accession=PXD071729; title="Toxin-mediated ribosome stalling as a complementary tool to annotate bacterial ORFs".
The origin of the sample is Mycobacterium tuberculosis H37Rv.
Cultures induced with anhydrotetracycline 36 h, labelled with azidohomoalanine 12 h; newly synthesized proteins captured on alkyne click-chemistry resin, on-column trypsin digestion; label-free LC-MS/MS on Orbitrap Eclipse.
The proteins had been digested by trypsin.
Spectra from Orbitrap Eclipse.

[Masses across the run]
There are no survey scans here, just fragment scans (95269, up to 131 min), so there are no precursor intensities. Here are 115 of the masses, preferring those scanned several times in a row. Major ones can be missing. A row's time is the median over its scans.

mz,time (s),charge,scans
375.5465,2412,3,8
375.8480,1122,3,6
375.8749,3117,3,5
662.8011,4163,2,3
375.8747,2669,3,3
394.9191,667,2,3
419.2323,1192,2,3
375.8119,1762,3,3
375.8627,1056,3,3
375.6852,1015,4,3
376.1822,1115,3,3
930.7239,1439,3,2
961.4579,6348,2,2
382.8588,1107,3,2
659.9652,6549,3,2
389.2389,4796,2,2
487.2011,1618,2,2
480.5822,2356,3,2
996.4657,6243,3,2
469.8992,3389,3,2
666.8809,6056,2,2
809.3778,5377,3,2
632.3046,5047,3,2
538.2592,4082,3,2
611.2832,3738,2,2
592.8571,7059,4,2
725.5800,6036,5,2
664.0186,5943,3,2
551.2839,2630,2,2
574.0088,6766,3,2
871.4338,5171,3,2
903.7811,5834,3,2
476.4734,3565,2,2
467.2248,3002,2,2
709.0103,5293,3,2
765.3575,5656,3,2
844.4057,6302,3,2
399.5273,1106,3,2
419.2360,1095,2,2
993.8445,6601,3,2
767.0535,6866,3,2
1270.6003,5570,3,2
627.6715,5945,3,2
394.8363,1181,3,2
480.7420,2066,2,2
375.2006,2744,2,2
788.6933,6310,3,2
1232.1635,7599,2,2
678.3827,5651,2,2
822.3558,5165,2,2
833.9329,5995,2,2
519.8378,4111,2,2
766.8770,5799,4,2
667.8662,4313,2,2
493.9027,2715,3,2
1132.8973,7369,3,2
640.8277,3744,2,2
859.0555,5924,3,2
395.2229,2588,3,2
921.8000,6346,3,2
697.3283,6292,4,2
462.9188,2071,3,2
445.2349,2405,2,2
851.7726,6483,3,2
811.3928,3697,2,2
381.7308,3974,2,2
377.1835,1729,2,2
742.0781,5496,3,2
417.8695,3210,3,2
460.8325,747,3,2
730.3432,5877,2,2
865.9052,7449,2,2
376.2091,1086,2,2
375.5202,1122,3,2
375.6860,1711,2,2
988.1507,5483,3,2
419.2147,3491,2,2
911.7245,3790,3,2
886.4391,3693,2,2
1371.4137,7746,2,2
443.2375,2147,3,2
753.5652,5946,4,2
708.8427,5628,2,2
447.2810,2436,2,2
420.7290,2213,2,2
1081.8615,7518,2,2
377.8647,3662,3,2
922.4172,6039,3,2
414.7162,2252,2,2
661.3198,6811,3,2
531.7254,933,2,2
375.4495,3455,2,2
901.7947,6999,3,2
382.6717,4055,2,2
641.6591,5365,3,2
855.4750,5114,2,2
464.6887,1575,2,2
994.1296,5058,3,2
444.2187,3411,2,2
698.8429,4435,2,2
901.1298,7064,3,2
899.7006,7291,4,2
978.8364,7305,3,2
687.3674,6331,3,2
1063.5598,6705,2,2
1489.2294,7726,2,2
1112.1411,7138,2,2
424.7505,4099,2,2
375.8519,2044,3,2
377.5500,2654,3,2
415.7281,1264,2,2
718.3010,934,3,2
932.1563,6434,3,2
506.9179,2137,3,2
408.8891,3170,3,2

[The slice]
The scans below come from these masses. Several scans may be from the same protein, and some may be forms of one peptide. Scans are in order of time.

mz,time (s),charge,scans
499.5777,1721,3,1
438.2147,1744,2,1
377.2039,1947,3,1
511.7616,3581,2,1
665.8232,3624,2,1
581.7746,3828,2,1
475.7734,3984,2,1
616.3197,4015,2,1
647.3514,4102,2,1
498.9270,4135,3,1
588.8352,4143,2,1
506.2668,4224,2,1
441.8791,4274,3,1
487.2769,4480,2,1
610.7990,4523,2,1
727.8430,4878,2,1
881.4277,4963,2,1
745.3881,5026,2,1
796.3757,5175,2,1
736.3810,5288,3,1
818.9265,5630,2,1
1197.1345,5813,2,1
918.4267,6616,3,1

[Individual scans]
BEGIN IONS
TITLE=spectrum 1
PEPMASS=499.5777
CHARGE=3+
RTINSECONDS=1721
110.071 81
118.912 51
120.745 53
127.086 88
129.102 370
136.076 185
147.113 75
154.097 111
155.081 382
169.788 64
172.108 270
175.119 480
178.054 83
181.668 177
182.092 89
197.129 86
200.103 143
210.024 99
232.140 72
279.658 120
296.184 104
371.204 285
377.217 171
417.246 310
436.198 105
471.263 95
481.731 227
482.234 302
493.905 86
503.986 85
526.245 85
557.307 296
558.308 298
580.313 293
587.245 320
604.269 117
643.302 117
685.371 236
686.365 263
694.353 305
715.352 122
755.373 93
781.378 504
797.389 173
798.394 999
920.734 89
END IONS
What each peak is: y1 +R at 175.119, y3 +LE at 417.246, y4 +Y at 580.313, y5 +N at 694.353, y6 +S at 781.378, b5 at 587.245, immonium Y at 136.076
Assignment: ERDGEKSNYLER isolated at M+1
P(correct): 0.99
Also possible: none

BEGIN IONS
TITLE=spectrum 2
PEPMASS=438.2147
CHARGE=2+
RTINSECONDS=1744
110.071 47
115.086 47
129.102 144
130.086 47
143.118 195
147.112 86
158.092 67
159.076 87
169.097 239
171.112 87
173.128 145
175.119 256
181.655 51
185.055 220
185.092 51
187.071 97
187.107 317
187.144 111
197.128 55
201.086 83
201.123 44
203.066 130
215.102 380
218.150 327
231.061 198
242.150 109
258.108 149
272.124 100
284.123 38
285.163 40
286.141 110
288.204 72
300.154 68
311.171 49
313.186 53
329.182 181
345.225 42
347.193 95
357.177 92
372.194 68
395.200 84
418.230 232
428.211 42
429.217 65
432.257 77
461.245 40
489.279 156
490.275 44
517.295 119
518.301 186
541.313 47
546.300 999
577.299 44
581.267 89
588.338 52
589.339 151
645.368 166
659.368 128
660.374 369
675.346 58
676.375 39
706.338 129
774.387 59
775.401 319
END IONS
What each peak is: y1 +R at 175.119, y2 +L at 288.204, y3 +G at 345.225, y4 +S at 432.257, y5 +G at 489.279, y6 +G at 546.300, y7 +V at 645.368, b2 +DD at 231.061, y1-17 at 158.092, a2 at 203.066, internal-DVG at 272.124
Assignment: DDVGGSGLR
P(correct): 0.99
Also possible: none
Apparently also in the isolation window: VDAAVAEAK, charge 2, m/z 437.24; its peaks: y1 at 147.112, b2 at 215.102, y2 at 218.150, b3 at 286.141, y3 at 347.193, b4 at 357.177, y4 at 418.230, y5 at 517.295, y6 at 588.338, y7 at 659.368

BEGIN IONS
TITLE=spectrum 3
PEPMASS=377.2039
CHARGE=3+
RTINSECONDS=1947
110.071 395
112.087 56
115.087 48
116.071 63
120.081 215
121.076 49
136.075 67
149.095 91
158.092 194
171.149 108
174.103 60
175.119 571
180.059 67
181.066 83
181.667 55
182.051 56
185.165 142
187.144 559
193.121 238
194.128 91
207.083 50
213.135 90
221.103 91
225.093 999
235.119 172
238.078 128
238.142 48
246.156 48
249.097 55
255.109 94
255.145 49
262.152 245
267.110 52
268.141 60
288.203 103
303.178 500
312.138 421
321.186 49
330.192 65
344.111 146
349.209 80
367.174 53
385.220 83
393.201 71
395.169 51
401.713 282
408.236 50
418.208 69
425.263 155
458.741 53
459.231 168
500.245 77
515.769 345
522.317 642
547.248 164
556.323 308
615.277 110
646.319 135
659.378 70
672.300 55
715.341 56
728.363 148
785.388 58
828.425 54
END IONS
What each peak is: y1 +R at 175.119, y2 +A at 246.156, y3 +G at 303.178, y4 +D at 418.208, y5 +E at 547.248, y6 +V at 646.319, y7^2+ +R at 401.713, y8^2+ +D at 459.231, y9^2+ +L at 515.769, y1-17 at 158.092, y7-17 at 785.388, y7-17^2+ at 393.201, a2 at 185.165, internal-LDR at 385.220, internal-DRVE at 500.245, immonium R-17 at 112.087
Assignment: VLDRVEDGAR
P(correct): 0.99
Also possible: none

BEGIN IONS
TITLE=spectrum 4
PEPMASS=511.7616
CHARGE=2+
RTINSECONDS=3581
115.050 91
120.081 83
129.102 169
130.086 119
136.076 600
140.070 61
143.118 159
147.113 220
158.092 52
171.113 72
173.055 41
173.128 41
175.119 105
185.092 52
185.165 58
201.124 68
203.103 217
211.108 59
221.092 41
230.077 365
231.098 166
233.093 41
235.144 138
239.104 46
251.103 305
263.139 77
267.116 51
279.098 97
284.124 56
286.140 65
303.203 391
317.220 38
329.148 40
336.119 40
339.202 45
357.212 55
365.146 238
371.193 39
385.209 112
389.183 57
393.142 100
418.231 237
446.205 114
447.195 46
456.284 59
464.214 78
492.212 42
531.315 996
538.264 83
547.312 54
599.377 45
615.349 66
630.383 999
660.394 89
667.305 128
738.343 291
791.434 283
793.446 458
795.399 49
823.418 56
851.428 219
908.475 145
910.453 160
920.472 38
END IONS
What each peak is: y1 +K at 147.113, y3 +GV at 303.203, y4 +D at 418.231, y5 +L at 531.315, y6 +V at 630.383, y7 +Y at 793.446, y8 +D at 908.475, b2 +GG at 115.050, b3 +D at 230.077, b4 +Y at 393.142, b5 +V at 492.212, y1-18 at 129.102, y1-17 at 130.086, a4 at 365.146, a5 at 464.214, internal-GD at 173.055, internal-YV-28 at 235.144, internal-DY-28 at 251.103, internal-YV at 263.139, internal-DY at 279.098, internal-LDG at 286.140, internal-GDY at 336.119, internal-VLDG at 385.209, immonium Y at 136.076
Assignment: GGDYVLDGVK
P(correct): 0.99
Also possible: none

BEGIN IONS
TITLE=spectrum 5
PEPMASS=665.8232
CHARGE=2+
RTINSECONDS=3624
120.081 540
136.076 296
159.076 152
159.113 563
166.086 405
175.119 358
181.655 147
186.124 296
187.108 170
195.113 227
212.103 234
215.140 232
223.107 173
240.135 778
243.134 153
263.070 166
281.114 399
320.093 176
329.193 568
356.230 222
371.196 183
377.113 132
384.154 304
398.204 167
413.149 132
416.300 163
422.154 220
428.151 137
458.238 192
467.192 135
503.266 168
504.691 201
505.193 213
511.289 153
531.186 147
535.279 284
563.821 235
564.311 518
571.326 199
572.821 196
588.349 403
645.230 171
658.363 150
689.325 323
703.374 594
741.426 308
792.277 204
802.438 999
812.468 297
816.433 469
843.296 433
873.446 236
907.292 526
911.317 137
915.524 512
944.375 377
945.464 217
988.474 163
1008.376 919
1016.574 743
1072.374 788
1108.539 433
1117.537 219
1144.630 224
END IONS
What each peak is: none made
Assignment: none found

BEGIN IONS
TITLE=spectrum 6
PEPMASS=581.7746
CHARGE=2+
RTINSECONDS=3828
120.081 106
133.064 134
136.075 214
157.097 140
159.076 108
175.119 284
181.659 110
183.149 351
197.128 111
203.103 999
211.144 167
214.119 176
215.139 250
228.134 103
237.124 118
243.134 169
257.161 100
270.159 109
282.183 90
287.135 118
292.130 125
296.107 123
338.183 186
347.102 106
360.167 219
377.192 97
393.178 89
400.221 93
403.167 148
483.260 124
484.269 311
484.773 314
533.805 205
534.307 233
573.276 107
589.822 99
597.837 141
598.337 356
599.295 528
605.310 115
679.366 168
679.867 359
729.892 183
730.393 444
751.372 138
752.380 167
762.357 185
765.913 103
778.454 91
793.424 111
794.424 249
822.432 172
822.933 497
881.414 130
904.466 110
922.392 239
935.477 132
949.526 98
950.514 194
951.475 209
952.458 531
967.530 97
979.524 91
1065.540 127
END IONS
What each peak is: y2 +PS at 203.103, b2 +TG at 159.076, b4 +AG at 287.135, b5 +L at 400.221, b6-18 at 483.260
Assignment: TGAGLTIC(+57.02)DAPS
P(correct): 0.90
Also possible: none

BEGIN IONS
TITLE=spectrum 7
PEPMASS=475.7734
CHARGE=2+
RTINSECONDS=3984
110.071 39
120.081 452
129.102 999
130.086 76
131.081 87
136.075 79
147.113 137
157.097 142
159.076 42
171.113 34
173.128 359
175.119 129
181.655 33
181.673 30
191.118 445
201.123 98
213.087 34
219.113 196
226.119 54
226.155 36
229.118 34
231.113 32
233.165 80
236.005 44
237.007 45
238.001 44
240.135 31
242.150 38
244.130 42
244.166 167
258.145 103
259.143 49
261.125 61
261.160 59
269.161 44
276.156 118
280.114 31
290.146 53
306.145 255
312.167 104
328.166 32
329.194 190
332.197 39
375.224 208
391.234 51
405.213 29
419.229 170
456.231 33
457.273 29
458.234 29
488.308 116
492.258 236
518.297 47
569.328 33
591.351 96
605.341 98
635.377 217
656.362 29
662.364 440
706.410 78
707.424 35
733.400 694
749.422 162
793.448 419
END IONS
What each peak is: y1 +K at 147.113, y2 +E at 276.156, y3 +V at 375.224, y4 +I at 488.308, y5 +F at 635.377, y6 +A at 706.410, y7 +S at 793.448, b2 +GV at 157.097, b3 +S at 244.130, y1-17 at 130.086, y2-18 at 258.145, b3-18 at 226.119, a2 at 129.102, internal-SAF at 306.145, internal-AFI at 332.197, internal-VSAF at 405.213, internal-SAFI at 419.229, immonium F at 120.081
Assignment: GVSAFIVEK isolated at M+1
P(correct): 0.99
Also possible: none

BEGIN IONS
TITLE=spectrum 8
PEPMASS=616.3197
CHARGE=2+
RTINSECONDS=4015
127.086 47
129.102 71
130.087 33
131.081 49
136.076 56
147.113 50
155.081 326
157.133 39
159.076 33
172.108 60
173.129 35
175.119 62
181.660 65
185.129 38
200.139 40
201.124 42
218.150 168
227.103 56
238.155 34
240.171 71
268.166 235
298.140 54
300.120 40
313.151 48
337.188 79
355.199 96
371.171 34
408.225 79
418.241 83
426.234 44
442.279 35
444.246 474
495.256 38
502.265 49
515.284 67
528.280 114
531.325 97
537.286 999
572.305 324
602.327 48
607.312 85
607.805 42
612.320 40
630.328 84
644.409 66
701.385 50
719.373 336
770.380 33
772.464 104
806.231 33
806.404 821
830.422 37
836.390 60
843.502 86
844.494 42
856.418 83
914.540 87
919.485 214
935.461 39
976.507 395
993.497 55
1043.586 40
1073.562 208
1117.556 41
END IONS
What each peak is: y1 +K at 147.113, y2 +A at 218.150, y4 +PE at 444.246, y5 +A at 515.284, y6 +G at 572.305, y7 +F at 719.373, y8 +S at 806.404, y9 +L at 919.485, y10 +G at 976.507, y11 +P at 1073.562, y11^2+ at 537.286, b2 +GT at 159.076, b4 +PG at 313.151, b5 +L at 426.234, y1-18 at 129.102, y1-17 at 130.087, y2-18 at 200.139, y2-17 at 201.124, y11-18^2+ at 528.280, b5-18 at 408.225, b6-18 at 495.256, b9-18 at 770.380, a2 at 131.081, prec-18^2+ at 607.312, prec-17^2+ at 607.805, internal-PG-28 at 127.086, internal-PG at 155.081, internal-PE at 227.103, internal-PGL at 268.166, internal-APE at 298.140, internal-PGLS at 355.199, internal-PGLSF at 502.265
Assignment: GTPGLSFGAPEAK
P(correct): 0.99
Also possible: none
Apparently also in the isolation window: TSEAAQILGVSR, charge 2, m/z 616.33; its peaks: y1 at 175.119, y4 at 418.241, y5 at 531.325, y6 at 644.409, y7 at 772.464, y8 at 843.502, y9 at 914.540, y10 at 1043.586

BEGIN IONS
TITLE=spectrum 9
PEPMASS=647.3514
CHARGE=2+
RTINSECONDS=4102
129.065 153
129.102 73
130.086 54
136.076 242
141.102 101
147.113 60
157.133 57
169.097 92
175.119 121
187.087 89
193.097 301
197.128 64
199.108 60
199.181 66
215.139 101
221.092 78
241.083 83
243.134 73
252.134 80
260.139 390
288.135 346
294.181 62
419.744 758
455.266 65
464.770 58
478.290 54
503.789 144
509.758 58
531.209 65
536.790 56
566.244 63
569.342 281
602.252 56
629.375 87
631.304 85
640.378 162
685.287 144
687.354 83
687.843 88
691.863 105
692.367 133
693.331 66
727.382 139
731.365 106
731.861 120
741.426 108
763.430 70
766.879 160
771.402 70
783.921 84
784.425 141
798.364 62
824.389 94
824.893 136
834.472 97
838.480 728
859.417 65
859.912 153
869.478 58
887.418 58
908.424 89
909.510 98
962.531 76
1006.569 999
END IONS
What each peak is: y1 +R at 175.119, y5 at 569.342, y6 +A at 640.378, y7 +T at 741.426, y8 +P at 838.480, y8^2+ at 419.744, y9 +A at 909.510, y9^2+ at 455.266, y10 +P at 1006.569, y10^2+ at 503.789, b2 +TW at 288.135, a2 at 260.139, internal-PA-28 at 141.102, internal-PA at 169.097, internal-PV at 197.128, internal-PT at 199.108
Assignment: TWPAPTAPTPVR
P(correct): 0.99
Also possible: none

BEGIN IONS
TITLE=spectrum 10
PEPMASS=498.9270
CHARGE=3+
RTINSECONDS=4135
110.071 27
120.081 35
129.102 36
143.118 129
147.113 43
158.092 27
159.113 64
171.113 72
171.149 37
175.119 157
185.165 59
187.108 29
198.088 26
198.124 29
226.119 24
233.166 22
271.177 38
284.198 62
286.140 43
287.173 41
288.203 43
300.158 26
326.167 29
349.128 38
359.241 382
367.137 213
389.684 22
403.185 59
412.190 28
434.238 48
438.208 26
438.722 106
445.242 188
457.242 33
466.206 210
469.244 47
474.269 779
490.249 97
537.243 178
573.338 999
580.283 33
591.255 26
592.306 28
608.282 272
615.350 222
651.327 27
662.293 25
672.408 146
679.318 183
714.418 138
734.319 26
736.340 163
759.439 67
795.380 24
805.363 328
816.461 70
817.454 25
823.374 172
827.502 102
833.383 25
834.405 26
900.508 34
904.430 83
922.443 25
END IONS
What each peak is: y1 +R at 175.119, y2 +L at 288.203, y3 +A at 359.241, y4 +D at 474.269, y5 +V at 573.338, y5^2+ at 287.173, y6 +V at 672.408, y7 +S at 759.439, y8 +G at 816.461, b3 +DNH at 367.137, b4 +V at 466.206, b5 +A at 537.243, b6 +A at 608.282, b7 +A at 679.318, b8 +G at 736.340, b9 +S at 823.374, b9^2+ at 412.190, b10 +V at 922.443, y1-17 at 158.092, y2-17 at 271.177, y4-17 at 457.242, b3-18 at 349.128, b6-17 at 591.255, b7-17 at 662.293, b9-18 at 805.363, b9-18^2+ at 403.185, b10-18 at 904.430, a4 at 438.208, a6 at 580.283, a7 at 651.327, a9 at 795.380, internal-SV-28 at 159.113, internal-SV at 187.108, internal-VDA at 286.140, internal-DAL at 300.158, immonium H at 110.071
Assignment: DNHVAAAGSVVDALR
P(correct): 0.99
Also possible: none
Apparently also in the isolation window: AVLVGLPGSGK, charge 2, m/z 499.31; its peaks: y1 at 147.113, b2 at 171.113, b3 at 284.198, y5 at 445.242, y7 at 615.350, y8 at 714.418, y9 at 827.502

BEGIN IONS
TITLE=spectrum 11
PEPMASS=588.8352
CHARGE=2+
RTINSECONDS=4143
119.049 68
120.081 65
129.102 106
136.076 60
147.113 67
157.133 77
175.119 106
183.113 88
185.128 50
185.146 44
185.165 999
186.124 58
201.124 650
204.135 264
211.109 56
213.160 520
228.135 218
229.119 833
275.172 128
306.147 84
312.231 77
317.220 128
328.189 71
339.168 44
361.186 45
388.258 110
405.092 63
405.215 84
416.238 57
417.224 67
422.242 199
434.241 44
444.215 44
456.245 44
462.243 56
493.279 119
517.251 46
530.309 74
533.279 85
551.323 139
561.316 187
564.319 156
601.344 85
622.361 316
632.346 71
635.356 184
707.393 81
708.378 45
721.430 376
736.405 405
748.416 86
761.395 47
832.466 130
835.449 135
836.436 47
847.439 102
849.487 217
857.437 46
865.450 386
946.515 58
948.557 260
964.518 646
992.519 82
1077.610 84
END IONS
What each peak is: y1 +K at 147.113, y2 +G at 204.135, y3 +A at 275.172, y4 +F at 422.242, y5 +A at 493.279, y6 +A at 564.319, y7 +A at 635.356, y8 +T at 736.405, y9 +E at 865.450, y10 +V at 964.518, y11 +I at 1077.610, b2 +VI at 213.160, b3 +V at 312.231, y1-18 at 129.102, y2-18 at 186.124, y4-17 at 405.215, y9-18 at 847.439, y10-18 at 946.515, a2 at 185.165, internal-VE-28 at 201.124, internal-VE-18 at 211.109, internal-VE at 229.119, immonium F at 120.081
Assignment: VIVETAAAFAGK
P(correct): 0.99
Also possible: none

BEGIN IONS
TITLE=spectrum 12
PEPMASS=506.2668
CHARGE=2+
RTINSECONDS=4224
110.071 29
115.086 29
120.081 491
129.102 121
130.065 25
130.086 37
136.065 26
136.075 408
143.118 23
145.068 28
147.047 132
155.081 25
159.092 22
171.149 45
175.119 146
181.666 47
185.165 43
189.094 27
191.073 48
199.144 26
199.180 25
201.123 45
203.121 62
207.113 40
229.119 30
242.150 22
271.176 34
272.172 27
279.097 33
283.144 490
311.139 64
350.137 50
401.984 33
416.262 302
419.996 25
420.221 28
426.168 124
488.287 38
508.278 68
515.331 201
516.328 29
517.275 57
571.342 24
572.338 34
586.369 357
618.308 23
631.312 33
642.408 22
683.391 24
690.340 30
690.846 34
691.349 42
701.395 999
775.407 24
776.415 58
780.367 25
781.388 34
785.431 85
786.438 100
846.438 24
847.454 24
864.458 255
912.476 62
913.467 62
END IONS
What each peak is: y1 +R at 175.119, y4 +GAL at 416.262, y5 +V at 515.331, y6 +A at 586.369, y7 +D at 701.395, y8 +Y at 864.458, b2 +FY at 311.139, b3 +D at 426.168, y2-17 at 271.176, y7-18 at 683.391, a2 at 283.144, internal-GAL at 242.150, internal-YD at 279.097, internal-YDA at 350.137, immonium F at 120.081, immonium Y at 136.075
Assignment: FYDAVGALR
P(correct): 0.99
Also possible: none

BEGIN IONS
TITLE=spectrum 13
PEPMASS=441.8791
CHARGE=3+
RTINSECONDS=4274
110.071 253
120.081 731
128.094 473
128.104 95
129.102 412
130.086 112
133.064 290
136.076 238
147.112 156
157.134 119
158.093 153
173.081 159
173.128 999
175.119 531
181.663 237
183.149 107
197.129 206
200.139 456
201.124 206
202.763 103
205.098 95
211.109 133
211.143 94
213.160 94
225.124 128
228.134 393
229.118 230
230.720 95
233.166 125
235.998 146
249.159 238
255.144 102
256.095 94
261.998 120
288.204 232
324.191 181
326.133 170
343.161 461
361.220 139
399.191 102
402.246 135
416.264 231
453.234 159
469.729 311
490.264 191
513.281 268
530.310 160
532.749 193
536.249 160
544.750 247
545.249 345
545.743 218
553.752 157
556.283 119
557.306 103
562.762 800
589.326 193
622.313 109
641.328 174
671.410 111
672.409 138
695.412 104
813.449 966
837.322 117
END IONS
What each peak is: none made
Assignment: no reliable match

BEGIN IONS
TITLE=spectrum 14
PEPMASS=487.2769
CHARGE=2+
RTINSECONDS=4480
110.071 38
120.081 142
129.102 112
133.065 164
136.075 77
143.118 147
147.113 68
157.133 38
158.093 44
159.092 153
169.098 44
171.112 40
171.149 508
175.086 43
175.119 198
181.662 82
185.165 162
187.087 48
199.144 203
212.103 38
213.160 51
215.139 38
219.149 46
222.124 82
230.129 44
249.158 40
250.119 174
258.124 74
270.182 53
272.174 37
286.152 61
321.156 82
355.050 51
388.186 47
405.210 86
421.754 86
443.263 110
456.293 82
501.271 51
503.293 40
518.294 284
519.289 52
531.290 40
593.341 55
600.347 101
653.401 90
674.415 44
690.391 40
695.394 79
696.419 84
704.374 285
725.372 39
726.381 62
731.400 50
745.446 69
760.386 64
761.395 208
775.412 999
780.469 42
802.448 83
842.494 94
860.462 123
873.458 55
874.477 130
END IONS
What each peak is: y1 +R at 175.119, y3 +TE at 405.210, y4 +L at 518.294, y5 +W at 704.374, y6 +A at 775.412, y7 +V at 874.477, b2 +VV at 199.144, b3 +A at 270.182, y1-17 at 158.093, y2-18 at 286.152, y3-17 at 388.186, y4-17 at 501.271, a2 at 171.149, internal-VA-28 at 143.118, internal-VA at 171.112, internal-LT at 215.139, internal-AW-28 at 230.129, internal-AW at 258.124, immonium W at 159.092
Assignment: VVAWLTER
P(correct): 0.99
Also possible: none

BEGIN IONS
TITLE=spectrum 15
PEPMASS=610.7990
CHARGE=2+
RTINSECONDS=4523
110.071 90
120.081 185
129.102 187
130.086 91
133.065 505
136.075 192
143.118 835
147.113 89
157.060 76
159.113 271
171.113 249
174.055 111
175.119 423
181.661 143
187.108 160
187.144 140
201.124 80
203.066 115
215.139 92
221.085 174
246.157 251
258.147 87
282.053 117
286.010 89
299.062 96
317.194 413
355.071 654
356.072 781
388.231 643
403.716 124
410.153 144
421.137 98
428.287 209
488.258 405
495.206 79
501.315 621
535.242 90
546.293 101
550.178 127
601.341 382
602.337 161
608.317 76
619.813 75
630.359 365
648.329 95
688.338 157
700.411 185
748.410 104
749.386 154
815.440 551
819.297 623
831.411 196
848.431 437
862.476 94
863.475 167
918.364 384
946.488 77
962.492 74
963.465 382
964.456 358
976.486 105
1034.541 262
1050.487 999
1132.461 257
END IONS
What each peak is: y1 +R at 175.119, y2 +A at 246.157, y3 +A at 317.194, y4 +A at 388.231, y5 +L at 501.315, y6 +E at 630.359, y7 +W(+31.99) at 848.431, y9 +SD at 1050.487, b2 +GL at 171.113, b3 +S at 258.147, a2 at 143.118, internal-SDW(+31.99) at 421.137, internal-SDW(+31.99)E at 550.178
Assignment: GLSDW(+31.99)ELAAAR
P(correct): 0.90
Also possible: none

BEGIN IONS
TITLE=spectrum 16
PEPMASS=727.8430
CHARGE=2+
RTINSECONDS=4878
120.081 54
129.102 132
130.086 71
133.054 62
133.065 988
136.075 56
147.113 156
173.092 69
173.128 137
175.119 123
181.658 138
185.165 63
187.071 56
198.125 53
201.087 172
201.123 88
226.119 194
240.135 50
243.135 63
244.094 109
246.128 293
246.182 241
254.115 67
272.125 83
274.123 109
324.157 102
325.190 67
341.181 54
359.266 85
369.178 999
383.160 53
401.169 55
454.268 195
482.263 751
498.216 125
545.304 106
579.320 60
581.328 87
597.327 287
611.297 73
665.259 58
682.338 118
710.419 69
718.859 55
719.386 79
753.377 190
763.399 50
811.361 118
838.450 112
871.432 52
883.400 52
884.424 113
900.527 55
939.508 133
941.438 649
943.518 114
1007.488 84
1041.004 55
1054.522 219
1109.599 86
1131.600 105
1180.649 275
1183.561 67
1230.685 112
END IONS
What each peak is: y1 +R at 175.119, y3 +YC(+57.02) at 498.216, y4 +I at 611.297, y5 +A at 682.338, y6 +A at 753.377, y7 +M at 884.424, y8 +G at 941.438, y9 +L at 1054.522, y10 +E at 1183.561, b2 +EA at 201.087, b3 +A at 272.125, b4 +E at 401.169, b3-18 at 254.115, b4-18 at 383.160, a2 at 173.092, internal-MAA at 274.123, immonium Y at 136.075
Assignment: EAAELGMAAIYC(+57.02)R
P(correct): 0.99
Also possible: none

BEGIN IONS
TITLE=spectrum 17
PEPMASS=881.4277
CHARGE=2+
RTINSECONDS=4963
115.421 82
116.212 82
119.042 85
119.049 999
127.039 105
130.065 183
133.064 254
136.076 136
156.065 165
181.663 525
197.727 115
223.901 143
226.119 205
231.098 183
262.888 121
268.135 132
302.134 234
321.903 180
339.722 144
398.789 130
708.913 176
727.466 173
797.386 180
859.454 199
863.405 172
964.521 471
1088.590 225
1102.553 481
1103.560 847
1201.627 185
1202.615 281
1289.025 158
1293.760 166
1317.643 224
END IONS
What each peak is: none made
Assignment: not identified

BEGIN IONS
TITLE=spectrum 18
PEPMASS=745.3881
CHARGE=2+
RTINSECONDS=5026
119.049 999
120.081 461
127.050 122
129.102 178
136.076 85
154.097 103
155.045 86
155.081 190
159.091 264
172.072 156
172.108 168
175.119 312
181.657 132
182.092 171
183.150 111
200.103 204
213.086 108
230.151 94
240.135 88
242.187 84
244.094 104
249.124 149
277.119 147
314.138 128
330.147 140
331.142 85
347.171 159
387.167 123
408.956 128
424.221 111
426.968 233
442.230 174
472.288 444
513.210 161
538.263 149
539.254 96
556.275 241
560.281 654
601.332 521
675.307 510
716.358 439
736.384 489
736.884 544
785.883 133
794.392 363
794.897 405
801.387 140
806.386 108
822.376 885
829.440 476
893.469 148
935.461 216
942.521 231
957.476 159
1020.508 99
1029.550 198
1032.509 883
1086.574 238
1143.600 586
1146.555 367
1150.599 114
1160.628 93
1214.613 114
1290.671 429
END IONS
What each peak is: y1 +R at 175.119, y4 +PTV at 472.288, y5 +E at 601.332, y6 +D at 716.358, y7 +L at 829.440, y8 +L at 942.521, y9 +S at 1029.550, y10 +G at 1086.574, y11 +G at 1143.600, y12 +F at 1290.671, b2 +QA at 200.103, b3 +F at 347.171, b2-18 at 182.092, b3-17 at 330.147, b4-17 at 387.167, a2 at 172.108, prec-18^2+ at 736.384, immonium F at 120.081, prec-18^2+ M+1 at 736.884
Assignment: QAFGGSLLDEPTVR
P(correct): 0.99
Also possible: none
Apparently also in the isolation window: GNSDSWPDTKNPLFDGAQER, charge 3, m/z 745.34; its peaks: b2 at 172.072, y5 at 560.281, y6 at 675.307, y7 at 822.376, y8 at 935.461, y9 at 1032.509, y10 at 1146.555

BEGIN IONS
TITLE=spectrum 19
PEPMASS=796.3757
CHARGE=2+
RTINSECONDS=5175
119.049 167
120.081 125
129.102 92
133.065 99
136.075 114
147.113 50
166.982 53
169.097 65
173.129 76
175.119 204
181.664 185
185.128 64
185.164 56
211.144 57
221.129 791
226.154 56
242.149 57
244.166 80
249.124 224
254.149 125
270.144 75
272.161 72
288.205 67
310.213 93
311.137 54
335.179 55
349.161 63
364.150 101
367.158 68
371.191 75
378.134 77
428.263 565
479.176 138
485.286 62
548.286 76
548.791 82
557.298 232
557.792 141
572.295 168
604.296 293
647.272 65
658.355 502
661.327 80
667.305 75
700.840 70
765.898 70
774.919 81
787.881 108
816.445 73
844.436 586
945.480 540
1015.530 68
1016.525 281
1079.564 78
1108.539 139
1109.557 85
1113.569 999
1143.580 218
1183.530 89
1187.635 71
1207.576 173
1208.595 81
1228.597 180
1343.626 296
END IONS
What each peak is: y1 +R at 175.119, y4 +PGV at 428.263, y5 +E at 557.298, y6 +T at 658.355, y7 +W at 844.436, y8 +T at 945.480, y9 +A at 1016.525, y10 +P at 1113.569, y11 +D at 1228.597, y12 +D at 1343.626, b2 +TF at 249.124, b3 +D at 364.150, b4 +D at 479.176, b6 +PA at 647.272, y10-18^2+ at 548.286, a2 at 221.129, internal-PA at 169.097, internal-PGV at 254.149, internal-PAT at 270.144, immonium F at 120.081, y10-18^2+ M+1 at 548.791
Assignment: TFDDPATWTEPGVR
P(correct): 0.99
Also possible: none

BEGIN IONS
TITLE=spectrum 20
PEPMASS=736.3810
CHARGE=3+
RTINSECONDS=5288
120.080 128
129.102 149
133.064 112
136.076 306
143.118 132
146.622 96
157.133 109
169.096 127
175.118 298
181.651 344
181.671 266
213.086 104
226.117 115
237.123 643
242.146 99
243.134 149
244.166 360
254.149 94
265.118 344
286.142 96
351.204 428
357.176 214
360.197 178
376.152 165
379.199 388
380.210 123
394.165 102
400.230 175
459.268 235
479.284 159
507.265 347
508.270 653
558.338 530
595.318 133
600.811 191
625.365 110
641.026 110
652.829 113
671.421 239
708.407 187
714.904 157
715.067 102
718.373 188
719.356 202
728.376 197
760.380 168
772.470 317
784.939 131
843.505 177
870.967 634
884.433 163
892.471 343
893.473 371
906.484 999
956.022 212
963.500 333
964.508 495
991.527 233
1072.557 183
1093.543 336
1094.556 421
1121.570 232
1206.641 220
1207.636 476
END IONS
What each peak is: none made
Assignment: no confident match
Several fragments fit a peptide of similar m/z: EPAVAGDRPELTEATIVVAGGR, charge 3, m/z 736.73; its peaks: y1 at 175.118, y4 at 360.197, y5 at 459.268, y6 at 558.338, y7 at 671.421, y8 at 772.470, y9 at 843.505

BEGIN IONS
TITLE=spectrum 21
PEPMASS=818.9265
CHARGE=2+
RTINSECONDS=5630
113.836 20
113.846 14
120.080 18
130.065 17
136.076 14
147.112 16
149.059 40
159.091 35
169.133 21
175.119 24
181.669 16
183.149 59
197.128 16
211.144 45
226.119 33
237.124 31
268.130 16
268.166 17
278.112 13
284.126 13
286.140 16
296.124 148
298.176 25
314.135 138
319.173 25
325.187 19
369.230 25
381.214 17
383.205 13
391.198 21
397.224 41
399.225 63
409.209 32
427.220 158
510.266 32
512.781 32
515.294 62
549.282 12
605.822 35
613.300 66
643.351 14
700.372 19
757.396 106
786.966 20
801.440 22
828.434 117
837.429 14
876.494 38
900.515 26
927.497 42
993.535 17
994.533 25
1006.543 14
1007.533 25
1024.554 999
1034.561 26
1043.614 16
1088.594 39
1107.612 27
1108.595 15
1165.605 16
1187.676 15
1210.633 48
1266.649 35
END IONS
What each peak is: y1 +R at 175.119, y3 +SG at 319.173, y5 +PV at 515.294, y6 +Q at 643.351, y7 +G at 700.372, y8 +G at 757.396, y9 +A at 828.434, y10 +V at 927.497, y11 +P at 1024.554, y11^2+ at 512.781, y12 +W at 1210.633, y12^2+ at 605.822, b3 +(+42.01)-SSP at 314.135, b4 +L at 427.220, b5 +W at 613.300, y11-18 at 1006.543, y11-17 at 1007.533, b3-18 at 296.124, b4-18 at 409.209, a3 at 286.140, a4 at 399.225, internal-PV-28 at 169.133, internal-PL-28 at 183.149, internal-PV at 197.128, internal-PL at 211.144, internal-QP at 226.119, internal-PVA at 268.166, internal-SPL at 298.176, internal-QPV at 325.187, internal-WPV at 383.205, internal-PLW at 397.224, internal-PVAGGQ at 510.266, immonium W at 159.091
Assignment: (+42.01)-SSPLWPVAGGQPVSGR
P(correct): 0.99
Also possible: none

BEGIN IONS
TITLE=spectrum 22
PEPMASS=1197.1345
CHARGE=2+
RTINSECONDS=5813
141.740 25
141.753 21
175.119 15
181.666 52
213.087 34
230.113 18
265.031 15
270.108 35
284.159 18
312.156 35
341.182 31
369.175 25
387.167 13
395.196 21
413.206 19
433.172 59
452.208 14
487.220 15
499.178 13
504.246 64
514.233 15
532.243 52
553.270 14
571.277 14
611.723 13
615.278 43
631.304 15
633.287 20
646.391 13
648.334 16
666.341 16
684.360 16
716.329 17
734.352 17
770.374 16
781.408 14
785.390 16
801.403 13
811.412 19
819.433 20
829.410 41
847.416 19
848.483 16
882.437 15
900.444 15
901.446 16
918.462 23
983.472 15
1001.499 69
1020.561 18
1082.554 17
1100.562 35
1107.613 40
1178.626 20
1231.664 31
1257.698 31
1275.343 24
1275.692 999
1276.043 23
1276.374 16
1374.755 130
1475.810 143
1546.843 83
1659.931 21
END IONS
What each peak is: y1 +R at 175.119, y6 at 646.391, y8 +TT at 848.483, y10 +AT at 1020.561, y11 +S at 1107.613, y12 +A at 1178.626, y13 +P at 1275.692, y14 +V at 1374.755, y15 +T at 1475.810, y16 +A at 1546.843, y17 +L at 1659.931, b4 at 433.172, b5 +V at 532.243, b6 +T at 633.287, b8 +TL at 847.416, b9 +A at 918.462, y13-18 at 1257.698, b5-18 at 514.233, b6-18 at 615.278, b7-18 at 716.329, b8-18 at 829.410, b9-18 at 900.444, b10-18 at 1001.499, b11-18 at 1100.562, a5 at 504.246, internal-PD at 213.087, internal-ASA at 230.113, internal-GPD at 270.108, internal-PDV at 312.156, internal-GPDV at 369.175, internal-PDVT at 413.206, b9-18 M+1 at 901.446
Assignment: YGPDVTTLATVPASATTTASLVTR
P(correct): 0.99
Also possible: none

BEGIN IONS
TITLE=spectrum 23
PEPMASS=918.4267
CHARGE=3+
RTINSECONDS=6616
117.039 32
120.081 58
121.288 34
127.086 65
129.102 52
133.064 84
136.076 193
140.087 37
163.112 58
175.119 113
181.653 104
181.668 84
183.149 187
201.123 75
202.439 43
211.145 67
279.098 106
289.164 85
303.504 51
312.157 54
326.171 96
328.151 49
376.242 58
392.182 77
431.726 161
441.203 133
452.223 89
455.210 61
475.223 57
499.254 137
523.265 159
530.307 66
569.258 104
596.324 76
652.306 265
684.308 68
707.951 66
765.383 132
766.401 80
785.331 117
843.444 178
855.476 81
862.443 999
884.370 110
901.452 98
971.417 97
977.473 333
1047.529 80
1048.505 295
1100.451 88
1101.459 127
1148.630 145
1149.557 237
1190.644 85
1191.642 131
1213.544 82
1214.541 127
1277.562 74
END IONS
What each peak is: y1 +R at 175.119, y2 +N at 289.164, y3 +Y at 452.223, y4 +A at 523.265, y5 +E at 652.306, y6 +I at 765.383, y7 +P at 862.443, y7^2+ at 431.726, y8 +D at 977.473, y9 +A at 1048.505, y10 +T at 1149.557, b7 at 785.331, b8 +W at 971.417, b9 +E at 1100.451, b10 +L at 1213.544, internal-PL-28 at 183.149, internal-PL at 211.145, internal-YD at 279.098, internal-DPL at 326.171, internal-LYD at 392.182, internal-PLDDQ at 569.258, immonium Y at 136.076
Assignment: TDPLDDQWELYDLTADPIEAYNR
P(correct): 0.99
Also possible: none

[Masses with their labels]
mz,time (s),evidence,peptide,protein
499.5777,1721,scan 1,ERDGEKSNYLER isolated at M+1,rpsE
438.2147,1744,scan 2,DDVGGSGLR,fadE9
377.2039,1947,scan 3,VLDRVEDGAR,nadC
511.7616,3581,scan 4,GGDYVLDGVK,fadE9
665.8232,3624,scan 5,unlabelled,-
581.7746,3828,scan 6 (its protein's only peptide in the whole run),TGAGLTIC(+57.02)DAPS,Possible conserved proline rich membrane protein (O06170) (rests on one peptide)
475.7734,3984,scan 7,GVSAFIVEK isolated at M+1,fadE9
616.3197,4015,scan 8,GTPGLSFGAPEAK,fadE9
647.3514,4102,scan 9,TWPAPTAPTPVR,aroA
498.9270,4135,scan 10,DNHVAAAGSVVDALR,nadC
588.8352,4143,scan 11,VIVETAAAFAGK,fadE9
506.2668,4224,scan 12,FYDAVGALR,zwf1
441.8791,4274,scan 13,unlabelled,-
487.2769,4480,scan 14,VVAWLTER,atsF
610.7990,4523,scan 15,GLSDW(+31.99)ELAAAR,nadC
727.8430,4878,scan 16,EAAELGMAAIYC(+57.02)R,fadE9
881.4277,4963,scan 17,unlabelled,-
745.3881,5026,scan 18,QAFGGSLLDEPTVR,fadE9
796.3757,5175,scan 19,TFDDPATWTEPGVR,atsF
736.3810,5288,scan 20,unlabelled,-
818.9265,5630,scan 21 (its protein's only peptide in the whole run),(+42.01)-SSPLWPVAGGQPVSGR,PPE family protein (A0A0T9AVQ5) (rests on one peptide)
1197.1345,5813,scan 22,YGPDVTTLATVPASATTTASLVTR,nadC
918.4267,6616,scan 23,TDPLDDQWELYDLTADPIEAYNR,atsF

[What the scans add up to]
- Scans 2, 4, 7, 8, 11, 16 and 18: 7 peptides of Probable acyl-CoA dehydrogenase FadE9 (fadE9, I6Y4R2). These scans cover residues 10-21, 43-64, 147-156, 181-202 and 273-286 of its 390 residues.
- Scans 3, 10, 15 and 22: 4 peptides of Nicotinate-nucleotide pyrophosphorylase [carboxylating] (nadC, P9WJJ7). These scans cover residues 2-12, 25-48, 74-83 and 173-187 of its 285 residues.
- Scans 14, 19 and 23: 3 peptides of Possible hydrolase (atsF, Q6MX15). These scans cover residues 190-197, 497-510 and 524-546 of its 603 residues.